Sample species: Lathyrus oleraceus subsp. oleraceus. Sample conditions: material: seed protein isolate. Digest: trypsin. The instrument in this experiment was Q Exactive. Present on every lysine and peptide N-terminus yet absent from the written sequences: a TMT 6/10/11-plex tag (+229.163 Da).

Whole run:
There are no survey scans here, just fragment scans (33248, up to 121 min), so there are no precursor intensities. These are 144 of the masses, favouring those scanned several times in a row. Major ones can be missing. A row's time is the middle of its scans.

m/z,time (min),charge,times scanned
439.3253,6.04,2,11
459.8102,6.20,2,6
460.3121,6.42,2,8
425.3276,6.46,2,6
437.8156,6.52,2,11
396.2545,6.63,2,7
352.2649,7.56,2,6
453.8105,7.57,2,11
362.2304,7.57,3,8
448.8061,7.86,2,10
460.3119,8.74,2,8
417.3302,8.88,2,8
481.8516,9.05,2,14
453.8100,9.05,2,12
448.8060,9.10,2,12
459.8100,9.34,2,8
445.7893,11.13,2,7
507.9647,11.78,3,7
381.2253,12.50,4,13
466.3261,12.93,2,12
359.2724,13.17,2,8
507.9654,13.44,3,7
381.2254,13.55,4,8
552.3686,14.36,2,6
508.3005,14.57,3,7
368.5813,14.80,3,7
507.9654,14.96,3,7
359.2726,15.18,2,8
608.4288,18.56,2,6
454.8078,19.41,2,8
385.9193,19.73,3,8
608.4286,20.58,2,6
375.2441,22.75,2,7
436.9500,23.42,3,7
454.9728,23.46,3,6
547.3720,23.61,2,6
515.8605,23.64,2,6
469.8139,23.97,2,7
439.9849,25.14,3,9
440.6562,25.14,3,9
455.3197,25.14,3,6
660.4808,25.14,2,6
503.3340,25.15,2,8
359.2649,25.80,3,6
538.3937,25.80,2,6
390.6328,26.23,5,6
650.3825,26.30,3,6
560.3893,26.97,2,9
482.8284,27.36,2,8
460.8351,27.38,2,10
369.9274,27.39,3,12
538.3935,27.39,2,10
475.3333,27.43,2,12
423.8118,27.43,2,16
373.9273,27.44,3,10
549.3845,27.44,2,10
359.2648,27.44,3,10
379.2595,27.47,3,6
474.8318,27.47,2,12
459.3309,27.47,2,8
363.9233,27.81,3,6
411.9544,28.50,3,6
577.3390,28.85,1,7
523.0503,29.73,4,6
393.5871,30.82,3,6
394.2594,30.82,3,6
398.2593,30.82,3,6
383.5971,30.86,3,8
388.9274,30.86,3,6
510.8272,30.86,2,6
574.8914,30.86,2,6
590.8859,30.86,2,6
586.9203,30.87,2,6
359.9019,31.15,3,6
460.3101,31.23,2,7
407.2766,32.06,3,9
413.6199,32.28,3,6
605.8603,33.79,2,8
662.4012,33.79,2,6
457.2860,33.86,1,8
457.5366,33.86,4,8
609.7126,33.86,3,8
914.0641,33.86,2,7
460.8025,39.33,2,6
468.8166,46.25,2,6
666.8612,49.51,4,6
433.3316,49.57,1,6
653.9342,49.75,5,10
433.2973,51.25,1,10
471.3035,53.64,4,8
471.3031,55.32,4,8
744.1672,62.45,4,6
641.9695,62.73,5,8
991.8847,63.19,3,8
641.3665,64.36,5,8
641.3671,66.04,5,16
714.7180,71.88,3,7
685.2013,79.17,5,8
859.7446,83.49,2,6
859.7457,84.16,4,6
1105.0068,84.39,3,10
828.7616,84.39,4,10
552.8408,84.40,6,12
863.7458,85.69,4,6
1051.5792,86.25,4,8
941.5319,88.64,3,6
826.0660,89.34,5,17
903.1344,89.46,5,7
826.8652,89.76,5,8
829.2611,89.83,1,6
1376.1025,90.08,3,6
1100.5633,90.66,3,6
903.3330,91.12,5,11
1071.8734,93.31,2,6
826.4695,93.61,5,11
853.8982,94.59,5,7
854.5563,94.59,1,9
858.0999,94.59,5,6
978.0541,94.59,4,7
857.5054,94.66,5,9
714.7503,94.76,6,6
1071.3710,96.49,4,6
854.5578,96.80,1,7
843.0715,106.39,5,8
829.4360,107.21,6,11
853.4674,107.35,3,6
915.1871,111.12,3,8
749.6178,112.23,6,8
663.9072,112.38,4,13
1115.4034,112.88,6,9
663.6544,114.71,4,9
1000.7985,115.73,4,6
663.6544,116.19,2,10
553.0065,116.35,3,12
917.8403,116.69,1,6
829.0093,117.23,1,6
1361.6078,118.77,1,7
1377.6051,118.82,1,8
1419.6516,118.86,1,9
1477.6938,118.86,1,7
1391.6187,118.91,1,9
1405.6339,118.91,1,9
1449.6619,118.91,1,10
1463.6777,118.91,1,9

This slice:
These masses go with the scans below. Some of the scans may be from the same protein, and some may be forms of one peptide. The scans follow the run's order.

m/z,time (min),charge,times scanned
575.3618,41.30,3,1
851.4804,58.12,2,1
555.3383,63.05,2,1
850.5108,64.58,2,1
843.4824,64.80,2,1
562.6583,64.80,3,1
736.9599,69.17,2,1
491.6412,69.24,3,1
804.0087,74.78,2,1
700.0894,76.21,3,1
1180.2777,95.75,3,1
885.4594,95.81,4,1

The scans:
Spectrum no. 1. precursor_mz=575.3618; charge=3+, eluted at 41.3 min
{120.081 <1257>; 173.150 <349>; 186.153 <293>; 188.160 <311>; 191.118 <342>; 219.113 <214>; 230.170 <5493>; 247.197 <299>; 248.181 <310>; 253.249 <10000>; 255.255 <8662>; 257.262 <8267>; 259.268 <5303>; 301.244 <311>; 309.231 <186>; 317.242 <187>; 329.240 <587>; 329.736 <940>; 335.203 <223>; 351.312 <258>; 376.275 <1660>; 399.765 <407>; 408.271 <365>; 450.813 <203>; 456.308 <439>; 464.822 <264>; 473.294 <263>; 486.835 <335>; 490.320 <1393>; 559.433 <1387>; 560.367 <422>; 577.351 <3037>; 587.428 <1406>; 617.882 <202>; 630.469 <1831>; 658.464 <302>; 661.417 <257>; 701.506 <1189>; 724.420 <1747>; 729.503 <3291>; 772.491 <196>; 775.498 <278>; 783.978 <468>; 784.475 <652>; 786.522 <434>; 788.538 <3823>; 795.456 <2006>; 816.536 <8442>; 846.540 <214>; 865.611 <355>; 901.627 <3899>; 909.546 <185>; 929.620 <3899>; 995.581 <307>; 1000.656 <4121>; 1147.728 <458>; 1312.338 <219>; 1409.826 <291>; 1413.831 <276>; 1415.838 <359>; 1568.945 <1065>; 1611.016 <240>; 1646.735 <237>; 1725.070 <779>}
Labelled peaks:
| m/z | ion |
|---|---|
| 120.081 | imm F |
| 191.118 | int AF-CO |
| 219.113 | int AF |
| 230.170 | cleaved tag |
| 329.736 | b2(2+) |
| 376.275 | y1 |
| 399.765 | b4-H2O(2+) |
| 456.308 | b5-H2O(2+) |
| 473.294 | y2-NH3 |
| 490.320 | y2 |
| 559.433 | a1 |
| 577.351 | y3 |
| 587.428 | b1 |
| 617.882 | b8(2+) |
| 630.469 | a2 |
| 658.464 | b2 |
| 701.506 | a3 |
| 724.420 | y4 |
| 729.503 | b3 |
| 788.538 | a4 |
| 795.456 | y5 |
| 816.536 | b4 |
| 901.627 | a5 |
| 929.620 | b5 |
| 995.581 | y7 |
| 1000.656 | b6 |
| 1147.728 | b7 |
Proposed peptide: KAASIAFSNK - 0.99
Source protein: ATP-dependent (S)-NAD(P)H-hydrate dehydratase (KIW84_014939, A0A9D5H090)

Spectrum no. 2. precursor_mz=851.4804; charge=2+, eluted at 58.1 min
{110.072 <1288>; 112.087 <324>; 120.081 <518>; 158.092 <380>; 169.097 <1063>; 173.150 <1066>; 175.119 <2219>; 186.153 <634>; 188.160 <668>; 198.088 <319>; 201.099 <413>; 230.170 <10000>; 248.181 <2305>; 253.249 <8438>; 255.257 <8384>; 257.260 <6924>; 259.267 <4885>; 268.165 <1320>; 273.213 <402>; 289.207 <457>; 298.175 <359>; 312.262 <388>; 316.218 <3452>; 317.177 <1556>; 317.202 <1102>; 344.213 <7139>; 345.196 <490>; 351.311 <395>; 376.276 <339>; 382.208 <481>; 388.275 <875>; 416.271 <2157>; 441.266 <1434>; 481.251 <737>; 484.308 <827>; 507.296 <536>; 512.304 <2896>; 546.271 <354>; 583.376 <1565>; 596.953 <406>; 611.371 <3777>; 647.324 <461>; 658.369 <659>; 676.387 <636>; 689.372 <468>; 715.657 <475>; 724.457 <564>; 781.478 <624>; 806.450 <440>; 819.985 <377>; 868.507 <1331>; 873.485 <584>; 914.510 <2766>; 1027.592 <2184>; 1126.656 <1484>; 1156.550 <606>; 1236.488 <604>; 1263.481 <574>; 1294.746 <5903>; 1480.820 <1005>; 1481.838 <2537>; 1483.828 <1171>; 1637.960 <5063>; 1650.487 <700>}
Labelled peaks:
| m/z | ion |
|---|---|
| 112.087 | imm R-NH3 |
| 158.092 | y1-NH3 |
| 175.119 | y1 |
| 230.170 | cleaved tag |
| 268.165 | int PAV |
| 316.218 | a1 |
| 344.213 | b1 |
| 441.266 | b2 |
| 484.308 | a3 |
| 512.304 | b3 |
| 583.376 | a4 |
| 611.371 | b4 |
| 724.457 | b5 |
| 781.478 | b6 |
| 868.507 | b7 |
| 914.510 | y10-CH4SO |
| 1027.592 | y11-CH4SO |
| 1126.656 | y12-CH4SO |
| 1294.746 | y14-CH4SO |
Proposed peptide: NPAVLGSIAGSAIM(+15.99)R - 0.99
Source protein: ATP-dependent (S)-NAD(P)H-hydrate dehydratase (KIW84_014939, A0A9D5H090)

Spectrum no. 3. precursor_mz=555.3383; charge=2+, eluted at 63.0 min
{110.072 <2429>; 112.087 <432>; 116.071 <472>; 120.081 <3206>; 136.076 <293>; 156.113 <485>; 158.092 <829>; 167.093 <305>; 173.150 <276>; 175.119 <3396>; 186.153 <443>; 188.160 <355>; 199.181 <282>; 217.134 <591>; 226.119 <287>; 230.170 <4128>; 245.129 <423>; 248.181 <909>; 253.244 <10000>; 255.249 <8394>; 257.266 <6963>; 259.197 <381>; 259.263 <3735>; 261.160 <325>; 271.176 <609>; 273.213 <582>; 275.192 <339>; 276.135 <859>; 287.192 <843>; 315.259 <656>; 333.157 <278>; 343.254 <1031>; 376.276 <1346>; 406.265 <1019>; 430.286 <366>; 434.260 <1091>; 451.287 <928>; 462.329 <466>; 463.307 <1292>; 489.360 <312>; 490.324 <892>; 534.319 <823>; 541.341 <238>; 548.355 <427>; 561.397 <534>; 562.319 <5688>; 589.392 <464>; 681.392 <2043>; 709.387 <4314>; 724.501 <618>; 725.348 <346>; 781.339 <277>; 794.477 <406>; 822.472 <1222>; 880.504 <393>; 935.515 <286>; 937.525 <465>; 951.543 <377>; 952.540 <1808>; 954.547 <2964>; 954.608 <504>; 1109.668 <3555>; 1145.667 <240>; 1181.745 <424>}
Labelled peaks:
| m/z | ion |
|---|---|
| 112.087 | imm R-NH3 |
| 120.081 | imm F |
| 158.092 | y1-NH3 |
| 175.119 | y1 |
| 230.170 | cleaved tag |
| 259.197 | a1 |
| 271.176 | y2-NH3 |
| 287.192 | b1 |
| 406.265 | a2 |
| 434.260 | b2 |
| 534.319 | a3 |
| 548.355 | y4 |
| 562.319 | b3 |
| 681.392 | a4 |
| 709.387 | b4 |
| 794.477 | a5 |
| 822.472 | b5 |
| 1109.668 | precursor |
Proposed peptide: GFQFLLR - 0.99
Source protein: Leucine aminopeptidase (KIW84_066456, A0A9D4WFU1)

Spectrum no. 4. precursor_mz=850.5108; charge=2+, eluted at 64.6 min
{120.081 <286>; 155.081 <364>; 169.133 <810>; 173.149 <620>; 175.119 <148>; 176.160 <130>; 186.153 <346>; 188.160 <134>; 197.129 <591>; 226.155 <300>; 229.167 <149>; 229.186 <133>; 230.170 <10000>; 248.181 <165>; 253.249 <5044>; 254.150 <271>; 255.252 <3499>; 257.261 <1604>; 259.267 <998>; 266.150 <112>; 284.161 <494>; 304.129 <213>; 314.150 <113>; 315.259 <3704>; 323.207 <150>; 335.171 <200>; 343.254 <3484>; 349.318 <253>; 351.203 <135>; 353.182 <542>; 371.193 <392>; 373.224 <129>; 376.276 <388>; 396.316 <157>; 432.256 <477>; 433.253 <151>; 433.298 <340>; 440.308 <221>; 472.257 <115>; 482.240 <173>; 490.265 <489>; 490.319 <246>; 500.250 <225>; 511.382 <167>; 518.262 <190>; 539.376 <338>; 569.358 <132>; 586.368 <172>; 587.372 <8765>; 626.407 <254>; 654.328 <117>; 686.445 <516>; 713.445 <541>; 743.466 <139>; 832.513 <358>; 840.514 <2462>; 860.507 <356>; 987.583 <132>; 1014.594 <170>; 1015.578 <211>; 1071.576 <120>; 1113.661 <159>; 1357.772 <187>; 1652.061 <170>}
Labelled peaks:
| m/z | ion |
|---|---|
| 120.081 | imm F |
| 155.081 | int PG |
| 169.133 | int PV-CO |
| 197.129 | int PV |
| 230.170 | cleaved tag |
| 254.150 | int PGV |
| 266.150 | int PVS-H2O |
| 284.161 | int PVS |
| 315.259 | a1 |
| 343.254 | b1 |
| 351.203 | int PGVP |
| 371.193 | int PVSS |
| 376.276 | y1 |
| 433.298 | y2 |
| 440.308 | b2 |
| 490.319 | y3 |
| 511.382 | a3 |
| 518.262 | int PVSSF |
| 539.376 | b3 |
| 569.358 | y4-H2O |
| 587.372 | y4 |
| 626.407 | b4 |
| 686.445 | y5 |
| 713.445 | b5 |
| 743.466 | y6 |
| 832.513 | a6 |
| 840.514 | y7 |
| 860.507 | b6 |
| 987.583 | y8 |
| 1014.594 | b8 |
| 1113.661 | b9 |
| 1357.772 | y12 |
Proposed peptide: IPVSSFPGVPGGK - 0.99
Source protein: SNF1- protein kinase regulatory subunit gamma-1-like (KIW84_023623, A0A9D5BC72)

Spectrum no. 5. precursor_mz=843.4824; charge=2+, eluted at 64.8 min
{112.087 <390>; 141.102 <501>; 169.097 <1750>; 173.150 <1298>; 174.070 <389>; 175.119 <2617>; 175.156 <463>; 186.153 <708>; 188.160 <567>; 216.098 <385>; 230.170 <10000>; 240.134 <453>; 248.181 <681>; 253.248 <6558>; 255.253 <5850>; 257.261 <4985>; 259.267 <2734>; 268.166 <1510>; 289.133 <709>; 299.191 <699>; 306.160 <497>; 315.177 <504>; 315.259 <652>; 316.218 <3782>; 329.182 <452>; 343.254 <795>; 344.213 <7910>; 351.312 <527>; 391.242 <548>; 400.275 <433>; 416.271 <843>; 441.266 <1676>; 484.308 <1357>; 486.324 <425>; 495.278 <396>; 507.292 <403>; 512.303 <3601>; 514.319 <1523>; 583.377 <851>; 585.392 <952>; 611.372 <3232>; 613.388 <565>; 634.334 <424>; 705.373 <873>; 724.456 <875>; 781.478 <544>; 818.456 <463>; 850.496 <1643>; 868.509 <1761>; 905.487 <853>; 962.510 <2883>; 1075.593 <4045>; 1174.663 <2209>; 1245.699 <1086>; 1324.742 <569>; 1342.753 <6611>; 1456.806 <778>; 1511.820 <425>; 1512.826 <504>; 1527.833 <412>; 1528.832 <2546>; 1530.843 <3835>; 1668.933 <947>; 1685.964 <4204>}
Compared with scan 2, the neutral mass is about 16.00 Da lighter. The peaks in common include that scan's b1, b2, b3, b4, b5, b6, b7 and y1.
Labelled peaks:
| m/z | ion |
|---|---|
| 112.087 | imm R-NH3 |
| 141.102 | int PA-CO |
| 169.097 | int PA |
| 175.119 | y1 |
| 216.098 | int AGS |
| 230.170 | cleaved tag |
| 268.166 | int PAV |
| 289.133 | y2-NH3 |
| 306.160 | y2 |
| 316.218 | a1 |
| 329.182 | int GSIA |
| 344.213 | b1 |
| 441.266 | b2 |
| 484.308 | a3 |
| 495.278 | b3-NH3 |
| 512.303 | b3 |
| 583.377 | a4 |
| 611.372 | b4 |
| 634.334 | y6 |
| 705.373 | y7 |
| 724.456 | b5 |
| 781.478 | b6 |
| 818.456 | y8 |
| 850.496 | b7-H2O |
| 868.509 | b7 |
| 905.487 | y9 |
| 962.510 | y10 |
| 1075.593 | y11 |
| 1174.663 | y12 |
| 1245.699 | y13 |
| 1324.742 | y14-H2O |
| 1342.753 | y14 |
| 1685.964 | precursor |
Proposed peptide: NPAVLGSIAGSAIMR - 0.99
Source protein: ATP-dependent (S)-NAD(P)H-hydrate dehydratase (KIW84_014939, A0A9D5H090)

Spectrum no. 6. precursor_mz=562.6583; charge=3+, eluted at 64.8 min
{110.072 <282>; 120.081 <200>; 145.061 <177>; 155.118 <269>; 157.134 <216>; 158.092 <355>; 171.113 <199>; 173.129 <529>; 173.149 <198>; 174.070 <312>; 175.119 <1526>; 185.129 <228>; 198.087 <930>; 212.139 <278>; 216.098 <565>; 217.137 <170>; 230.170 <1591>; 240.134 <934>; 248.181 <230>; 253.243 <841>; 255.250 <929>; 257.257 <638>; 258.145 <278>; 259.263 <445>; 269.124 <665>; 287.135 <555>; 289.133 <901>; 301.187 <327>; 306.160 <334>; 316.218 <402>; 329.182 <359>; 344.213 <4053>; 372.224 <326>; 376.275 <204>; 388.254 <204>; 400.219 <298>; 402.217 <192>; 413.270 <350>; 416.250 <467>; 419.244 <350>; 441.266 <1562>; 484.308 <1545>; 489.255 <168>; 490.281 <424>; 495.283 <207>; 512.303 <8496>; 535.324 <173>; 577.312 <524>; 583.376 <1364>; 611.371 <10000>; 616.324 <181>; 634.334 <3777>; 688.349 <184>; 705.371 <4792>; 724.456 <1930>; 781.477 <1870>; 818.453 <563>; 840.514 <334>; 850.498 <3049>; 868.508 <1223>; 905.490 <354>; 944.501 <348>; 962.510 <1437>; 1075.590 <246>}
The same neutral mass as scan 5, at another charge and at about the same time. Recurring here: that scan's y1, y2, y6, y7, y8, y9, y10 and y11.
Labelled peaks:
| m/z | ion |
|---|---|
| 145.061 | int GS |
| 157.134 | int IA-CO |
| 158.092 | y1-NH3 |
| 171.113 | int AV |
| 175.119 | y1 |
| 185.129 | int IA |
| 198.087 | int AGS-H2O |
| 216.098 | int AGS |
| 230.170 | cleaved tag |
| 240.134 | int LGS-H2O |
| 258.145 | int LGS |
| 287.135 | int AGSA |
| 289.133 | y2-NH3 |
| 306.160 | y2 |
| 316.218 | a1 |
| 329.182 | int GSIA |
| 344.213 | b1 |
| 402.217 | y3-NH3 |
| 413.270 | a2 |
| 419.244 | y3 |
| 441.266 | b2 |
| 484.308 | a3 |
| 490.281 | y4 |
| 512.303 | b3 |
| 577.312 | y5 |
| 583.376 | a4 |
| 611.371 | b4 |
| 616.324 | y6-H2O |
| 634.334 | y6 |
| 688.349 | y7-NH3 |
| 705.371 | y7 |
| 724.456 | b5 |
| 781.477 | b6 |
| 818.453 | y8 |
| 840.514 | a7 |
| 850.498 | b7-H2O |
| 868.508 | b7 |
| 905.490 | y9 |
| 944.501 | y10-H2O |
| 962.510 | y10 |
| 1075.590 | y11 |
Proposed peptide: NPAVLGSIAGSAIMR - 0.99
Source protein: ATP-dependent (S)-NAD(P)H-hydrate dehydratase (KIW84_014939, A0A9D5H090)

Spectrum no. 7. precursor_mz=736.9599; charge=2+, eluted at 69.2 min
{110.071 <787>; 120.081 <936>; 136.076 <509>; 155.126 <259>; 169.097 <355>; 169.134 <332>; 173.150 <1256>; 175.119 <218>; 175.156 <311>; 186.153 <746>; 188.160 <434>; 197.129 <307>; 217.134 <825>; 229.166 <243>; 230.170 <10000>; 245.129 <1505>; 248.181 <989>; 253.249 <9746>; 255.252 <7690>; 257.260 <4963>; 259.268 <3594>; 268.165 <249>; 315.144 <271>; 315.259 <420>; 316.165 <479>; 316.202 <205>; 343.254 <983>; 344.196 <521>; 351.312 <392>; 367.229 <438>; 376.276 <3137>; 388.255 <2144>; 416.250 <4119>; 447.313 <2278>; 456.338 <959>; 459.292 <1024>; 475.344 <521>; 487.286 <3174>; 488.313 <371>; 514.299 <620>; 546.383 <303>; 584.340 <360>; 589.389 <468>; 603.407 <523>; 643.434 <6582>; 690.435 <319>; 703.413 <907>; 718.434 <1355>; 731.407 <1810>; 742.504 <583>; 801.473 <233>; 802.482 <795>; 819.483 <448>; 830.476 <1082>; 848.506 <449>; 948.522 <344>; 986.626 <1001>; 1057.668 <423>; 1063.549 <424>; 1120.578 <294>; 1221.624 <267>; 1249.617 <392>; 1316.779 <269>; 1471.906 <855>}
Labelled peaks:
| m/z | ion |
|---|---|
| 120.081 | imm F |
| 230.170 | cleaved tag |
| 268.165 | int PVA |
| 316.165 | int APF |
| 344.196 | int PFV |
| 376.276 | y1 |
| 388.255 | a1 |
| 416.250 | b1 |
| 447.313 | y2 |
| 459.292 | a2 |
| 487.286 | b2 |
| 546.383 | y3 |
| 584.340 | b3 |
| 643.434 | y4 |
| 703.413 | a4 |
| 731.407 | b4 |
| 742.504 | y5 |
| 802.482 | a5 |
| 830.476 | b5 |
| 986.626 | y7 |
| 1057.668 | y8 |
Proposed peptide: WAPFVPVAK - 0.99
Source protein: SNF1- protein kinase regulatory subunit gamma-1-like (KIW84_023623, A0A9D5BC72)
Probable co-eluting peptide: ILFDTEDGEISATNVK, 3+, precursor 737.41. Ions: b2 456.338, y2 475.344, y3 589.389, b3 603.407, y4 690.435, b4 718.434, b5 819.483, y6 848.506, b6 948.522, b7 1063.549, b8 1120.578, b9 1249.617

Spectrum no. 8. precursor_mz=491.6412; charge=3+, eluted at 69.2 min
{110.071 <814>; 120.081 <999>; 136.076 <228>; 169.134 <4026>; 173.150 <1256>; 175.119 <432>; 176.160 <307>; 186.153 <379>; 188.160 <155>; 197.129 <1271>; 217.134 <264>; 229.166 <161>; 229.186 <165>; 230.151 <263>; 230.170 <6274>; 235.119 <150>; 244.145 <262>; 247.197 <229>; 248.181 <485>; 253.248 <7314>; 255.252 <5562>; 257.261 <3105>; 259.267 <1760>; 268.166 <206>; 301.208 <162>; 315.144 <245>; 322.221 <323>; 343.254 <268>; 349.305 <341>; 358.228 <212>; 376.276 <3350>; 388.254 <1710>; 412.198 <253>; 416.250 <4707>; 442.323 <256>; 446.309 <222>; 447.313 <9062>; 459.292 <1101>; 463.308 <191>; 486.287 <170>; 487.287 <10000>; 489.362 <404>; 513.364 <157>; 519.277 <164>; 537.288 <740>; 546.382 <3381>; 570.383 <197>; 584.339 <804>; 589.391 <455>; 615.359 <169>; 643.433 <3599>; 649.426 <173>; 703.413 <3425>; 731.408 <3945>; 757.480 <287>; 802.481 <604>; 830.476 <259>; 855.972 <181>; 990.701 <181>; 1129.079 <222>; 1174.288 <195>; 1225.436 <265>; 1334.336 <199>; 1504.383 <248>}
The same neutral mass as scan 7, in a different charge state and at about the same time. Recurring here: scan 7's b2, b3, b4, b5, y1, y2, y3 and y4.
Labelled peaks:
| m/z | ion |
|---|---|
| 120.081 | imm F |
| 169.134 | int VP-CO |
| 197.129 | int VP |
| 230.170 | cleaved tag |
| 268.166 | int PVA |
| 322.221 | y4(2+) |
| 376.276 | y1 |
| 388.254 | a1 |
| 416.250 | b1 |
| 447.313 | y2 |
| 459.292 | a2 |
| 487.287 | b2 |
| 546.382 | y3 |
| 584.339 | b3 |
| 643.433 | y4 |
| 703.413 | a4 |
| 731.408 | b4 |
| 802.481 | a5 |
| 830.476 | b5 |
Proposed peptide: WAPFVPVAK - 0.99
Source protein: SNF1- protein kinase regulatory subunit gamma-1-like (KIW84_023623, A0A9D5BC72)

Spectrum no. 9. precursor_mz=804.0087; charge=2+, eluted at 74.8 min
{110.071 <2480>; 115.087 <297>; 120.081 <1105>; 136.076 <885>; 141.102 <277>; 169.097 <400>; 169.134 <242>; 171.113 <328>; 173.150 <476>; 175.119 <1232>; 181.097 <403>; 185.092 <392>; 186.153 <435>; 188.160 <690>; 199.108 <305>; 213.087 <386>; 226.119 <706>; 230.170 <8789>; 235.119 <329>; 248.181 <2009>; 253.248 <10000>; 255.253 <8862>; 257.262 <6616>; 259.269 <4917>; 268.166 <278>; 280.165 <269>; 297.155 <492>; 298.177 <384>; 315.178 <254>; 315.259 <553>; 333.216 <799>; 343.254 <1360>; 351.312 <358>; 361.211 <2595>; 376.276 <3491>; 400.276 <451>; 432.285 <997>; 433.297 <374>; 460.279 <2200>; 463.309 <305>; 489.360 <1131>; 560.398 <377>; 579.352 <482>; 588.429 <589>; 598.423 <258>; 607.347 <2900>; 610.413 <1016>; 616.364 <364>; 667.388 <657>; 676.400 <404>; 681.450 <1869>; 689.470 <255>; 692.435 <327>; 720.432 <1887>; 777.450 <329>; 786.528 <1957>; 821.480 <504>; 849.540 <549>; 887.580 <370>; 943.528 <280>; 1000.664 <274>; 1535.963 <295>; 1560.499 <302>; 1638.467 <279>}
Labelled peaks:
| m/z | ion |
|---|---|
| 120.081 | imm F |
| 230.170 | cleaved tag |
| 280.165 | int PTV-H2O |
| 298.177 | int PTV |
| 333.216 | a1 |
| 361.211 | b1 |
| 376.276 | y1 |
| 432.285 | a2 |
| 460.279 | b2 |
| 489.360 | y2 |
| 579.352 | a3 |
| 588.429 | y3 |
| 607.347 | b3 |
| 689.470 | y4 |
| 692.435 | a4 |
| 720.432 | b4 |
| 786.528 | y5 |
| 821.480 | b5 |
| 887.580 | y6 |
| 1000.664 | y7 |
Proposed peptide: MVFLTPTVIK - 0.99
Source protein: Leucine aminopeptidase (KIW84_066456, A0A9D4WFU1)
Probable co-eluting peptide: LPLGAPALM(+15.99)MSPQAVSPGLVRPDLLHER, 4+, precursor 803.45. Ions: y1 175.119, b4 610.413, y5 667.388, b5 681.450, b7 849.540

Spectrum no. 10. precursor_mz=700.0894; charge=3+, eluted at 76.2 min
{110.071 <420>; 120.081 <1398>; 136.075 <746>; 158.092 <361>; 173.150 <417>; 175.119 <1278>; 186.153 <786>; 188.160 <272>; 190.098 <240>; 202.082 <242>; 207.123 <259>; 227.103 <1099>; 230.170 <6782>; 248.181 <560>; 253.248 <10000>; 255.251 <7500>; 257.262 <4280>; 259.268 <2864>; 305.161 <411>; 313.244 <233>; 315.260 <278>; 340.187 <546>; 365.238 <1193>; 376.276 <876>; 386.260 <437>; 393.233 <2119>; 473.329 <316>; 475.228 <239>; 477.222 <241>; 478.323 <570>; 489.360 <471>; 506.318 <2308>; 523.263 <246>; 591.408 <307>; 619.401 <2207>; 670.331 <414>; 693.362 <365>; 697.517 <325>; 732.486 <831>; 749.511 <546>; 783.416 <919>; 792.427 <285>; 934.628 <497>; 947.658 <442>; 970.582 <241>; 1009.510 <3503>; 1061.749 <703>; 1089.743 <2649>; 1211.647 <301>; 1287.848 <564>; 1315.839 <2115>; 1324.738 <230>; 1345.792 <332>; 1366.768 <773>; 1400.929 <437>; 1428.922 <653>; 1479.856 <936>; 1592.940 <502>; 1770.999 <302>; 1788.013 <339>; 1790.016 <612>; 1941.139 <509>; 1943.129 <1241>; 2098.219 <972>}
Labelled peaks:
| m/z | ion |
|---|---|
| 120.081 | imm F |
| 136.075 | imm Y |
| 158.092 | y1-NH3 |
| 175.119 | y1 |
| 230.170 | cleaved tag |
| 305.161 | y2-NH3 |
| 340.187 | int PEI |
| 365.238 | a1 |
| 393.233 | b1 |
| 478.323 | a2 |
| 506.318 | b2 |
| 523.263 | y4 |
| 591.408 | a3 |
| 619.401 | b3 |
| 670.331 | y5 |
| 697.517 | int LLLK |
| 732.486 | b4 |
| 783.416 | y6 |
| 1009.510 | y8 |
| 1061.749 | a5 |
| 1089.743 | b5 |
| 1287.848 | a7 |
| 1315.839 | b7 |
| 1366.768 | y9 |
| 1400.929 | a8 |
| 1428.922 | b8 |
| 1479.856 | y10 |
| 1592.940 | y11 |
Proposed peptide: YLLLKPEIFSNFR - 0.99
Source protein: SNF1- protein kinase regulatory subunit gamma-1-like (KIW84_023623, A0A9D5BC72)

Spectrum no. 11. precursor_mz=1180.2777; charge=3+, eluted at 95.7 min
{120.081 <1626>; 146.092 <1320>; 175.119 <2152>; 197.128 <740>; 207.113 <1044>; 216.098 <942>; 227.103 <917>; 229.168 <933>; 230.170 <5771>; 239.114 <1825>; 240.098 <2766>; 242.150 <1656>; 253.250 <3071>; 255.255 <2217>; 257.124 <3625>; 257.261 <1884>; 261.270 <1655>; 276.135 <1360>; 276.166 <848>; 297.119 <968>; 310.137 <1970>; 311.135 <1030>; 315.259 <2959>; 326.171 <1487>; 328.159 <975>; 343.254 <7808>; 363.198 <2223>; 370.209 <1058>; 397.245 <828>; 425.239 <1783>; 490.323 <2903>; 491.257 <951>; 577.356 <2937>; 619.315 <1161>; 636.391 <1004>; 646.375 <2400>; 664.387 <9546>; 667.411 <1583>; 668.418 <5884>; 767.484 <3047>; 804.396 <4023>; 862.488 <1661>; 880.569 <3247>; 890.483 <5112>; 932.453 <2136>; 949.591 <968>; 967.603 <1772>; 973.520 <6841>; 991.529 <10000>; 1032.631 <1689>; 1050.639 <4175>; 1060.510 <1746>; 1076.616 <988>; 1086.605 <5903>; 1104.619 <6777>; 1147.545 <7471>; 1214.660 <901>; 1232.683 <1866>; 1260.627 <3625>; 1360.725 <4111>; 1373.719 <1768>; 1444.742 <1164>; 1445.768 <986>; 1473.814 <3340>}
Labelled peaks:
| m/z | ion |
|---|---|
| 120.081 | imm F |
| 175.119 | y1 |
| 216.098 | int SQ |
| 227.103 | int PE |
| 230.170 | cleaved tag |
| 242.150 | int LQ |
| 257.124 | int QQ |
| 276.135 | int FQ |
| 276.166 | y2 |
| 315.259 | a1 |
| 328.159 | int QQA |
| 343.254 | b1 |
| 363.198 | y3 |
| 370.209 | int LQQ |
| 490.323 | b2 |
| 491.257 | y4 |
| 577.356 | b3 |
| 619.315 | y5 |
| 636.391 | a4 |
| 646.375 | b4-H2O |
| 664.387 | b4 |
| 804.396 | y7 |
| 862.488 | a6 |
| 890.483 | b6 |
| 932.453 | y8 |
| 973.520 | b7-H2O |
| 991.529 | b7 |
| 1060.510 | y9 |
| 1076.616 | a8 |
| 1086.605 | b8-H2O |
| 1104.619 | b8 |
| 1147.545 | y10 |
| 1214.660 | b9-H2O |
| 1260.627 | y11 |
| 1360.725 | b10 |
| 1373.719 | y12 |
| 1444.742 | y13 |
| 1473.814 | b11 |
Proposed peptide: LFSSPETLQQLMSFQQALLSQQGQQQSTR - 0.99
Source protein: Uncharacterized protein (KIW84_043158, A0A9D4XEX7)

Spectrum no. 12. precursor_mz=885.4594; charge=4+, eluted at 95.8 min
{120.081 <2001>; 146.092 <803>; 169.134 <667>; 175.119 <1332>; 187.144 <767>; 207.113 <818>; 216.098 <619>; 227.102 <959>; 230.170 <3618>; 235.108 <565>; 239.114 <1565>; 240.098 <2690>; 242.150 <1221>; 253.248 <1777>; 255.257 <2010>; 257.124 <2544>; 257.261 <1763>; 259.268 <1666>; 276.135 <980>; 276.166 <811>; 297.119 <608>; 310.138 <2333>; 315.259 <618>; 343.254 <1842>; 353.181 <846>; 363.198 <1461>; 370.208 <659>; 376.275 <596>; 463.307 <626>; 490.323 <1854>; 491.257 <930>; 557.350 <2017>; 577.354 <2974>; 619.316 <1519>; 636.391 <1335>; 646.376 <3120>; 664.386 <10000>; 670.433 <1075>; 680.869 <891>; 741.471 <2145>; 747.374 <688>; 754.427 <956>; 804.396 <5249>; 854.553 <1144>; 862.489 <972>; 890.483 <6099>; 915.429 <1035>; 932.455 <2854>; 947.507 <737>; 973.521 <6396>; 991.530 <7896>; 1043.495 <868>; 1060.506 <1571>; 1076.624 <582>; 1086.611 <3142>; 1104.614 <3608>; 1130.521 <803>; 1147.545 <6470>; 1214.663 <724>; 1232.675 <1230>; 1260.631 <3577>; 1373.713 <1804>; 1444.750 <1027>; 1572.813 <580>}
The same neutral mass as scan 11, at another charge and at about the same time. Recurring here: that scan's y5, y7, y8, y9, y10, y11, y12 and y13.
Labelled peaks:
| m/z | ion |
|---|---|
| 120.081 | imm F |
| 175.119 | y1 |
| 207.113 | int FS-CO |
| 216.098 | int SQ |
| 227.102 | int PE |
| 230.170 | cleaved tag |
| 235.108 | int FS |
| 242.150 | int LQ |
| 257.124 | int QQ |
| 276.135 | int FQ |
| 276.166 | y2 |
| 315.259 | a1 |
| 343.254 | b1 |
| 363.198 | y3 |
| 370.208 | int LQQ |
| 490.323 | b2 |
| 491.257 | y4 |
| 577.354 | b3 |
| 619.316 | y5 |
| 636.391 | a4 |
| 646.376 | b4-H2O |
| 664.386 | b4 |
| 747.374 | y6 |
| 804.396 | y7 |
| 862.489 | a6 |
| 890.483 | b6 |
| 915.429 | y8-NH3 |
| 932.455 | y8 |
| 973.521 | b7-H2O |
| 991.530 | b7 |
| 1043.495 | y9-NH3 |
| 1060.506 | y9 |
| 1076.624 | a8 |
| 1086.611 | b8-H2O |
| 1104.614 | b8 |
| 1130.521 | y10-NH3 |
| 1147.545 | y10 |
| 1214.663 | b9-H2O |
| 1232.675 | b9 |
| 1260.631 | y11 |
| 1373.713 | y12 |
| 1444.750 | y13 |
| 1572.813 | y14 |
Proposed peptide: LFSSPETLQQLMSFQQALLSQQGQQQSTR - 0.99
Source protein: Uncharacterized protein (KIW84_043158, A0A9D4XEX7)

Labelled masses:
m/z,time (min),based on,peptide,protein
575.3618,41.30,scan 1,KAASIAFSNK,ATP-dependent (S)-NAD(P)H-hydrate dehydratase (A0A9D5H090)
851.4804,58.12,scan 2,NPAVLGSIAGSAIM(+15.99)R,ATP-dependent (S)-NAD(P)H-hydrate dehydratase (A0A9D5H090)
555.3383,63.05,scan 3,GFQFLLR,Leucine aminopeptidase (A0A9D4WFU1)
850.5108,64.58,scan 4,IPVSSFPGVPGGK,SNF1- protein kinase regulatory subunit gamma-1-like (A0A9D5BC72)
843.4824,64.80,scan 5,NPAVLGSIAGSAIMR,ATP-dependent (S)-NAD(P)H-hydrate dehydratase (A0A9D5H090)
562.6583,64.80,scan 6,NPAVLGSIAGSAIMR,ATP-dependent (S)-NAD(P)H-hydrate dehydratase (A0A9D5H090)
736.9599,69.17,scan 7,WAPFVPVAK,SNF1- protein kinase regulatory subunit gamma-1-like (A0A9D5BC72)
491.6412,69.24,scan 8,WAPFVPVAK,SNF1- protein kinase regulatory subunit gamma-1-like (A0A9D5BC72)
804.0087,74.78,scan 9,MVFLTPTVIK,Leucine aminopeptidase (A0A9D4WFU1)
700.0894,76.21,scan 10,YLLLKPEIFSNFR,SNF1- protein kinase regulatory subunit gamma-1-like (A0A9D5BC72)
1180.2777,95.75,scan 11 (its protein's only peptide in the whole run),LFSSPETLQQLMSFQQALLSQQGQQQSTR,Uncharacterized protein (A0A9D4XEX7) (rests on one peptide)
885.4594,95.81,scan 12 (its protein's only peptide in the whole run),LFSSPETLQQLMSFQQALLSQQGQQQSTR,Uncharacterized protein (A0A9D4XEX7) (rests on one peptide)

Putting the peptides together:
- Scans 1, 2, 5 and 6: 2 peptides of ATP-dependent (S)-NAD(P)H-hydrate dehydratase (KIW84_014939, A0A9D5H090). These scans cover residues 324-348 of its 376 residues.
- Scans 3 and 9: 2 peptides of Leucine aminopeptidase (KIW84_066456, A0A9D4WFU1). These scans cover residues 278-287 and 389-395 of its 606 residues.
- Scans 4, 7, 8 and 10: 3 peptides of SNF1- protein kinase regulatory subunit gamma-1-like (KIW84_023623, A0A9D5BC72). These scans cover residues 50-62, 220-228 and 345-357 of its 449 residues.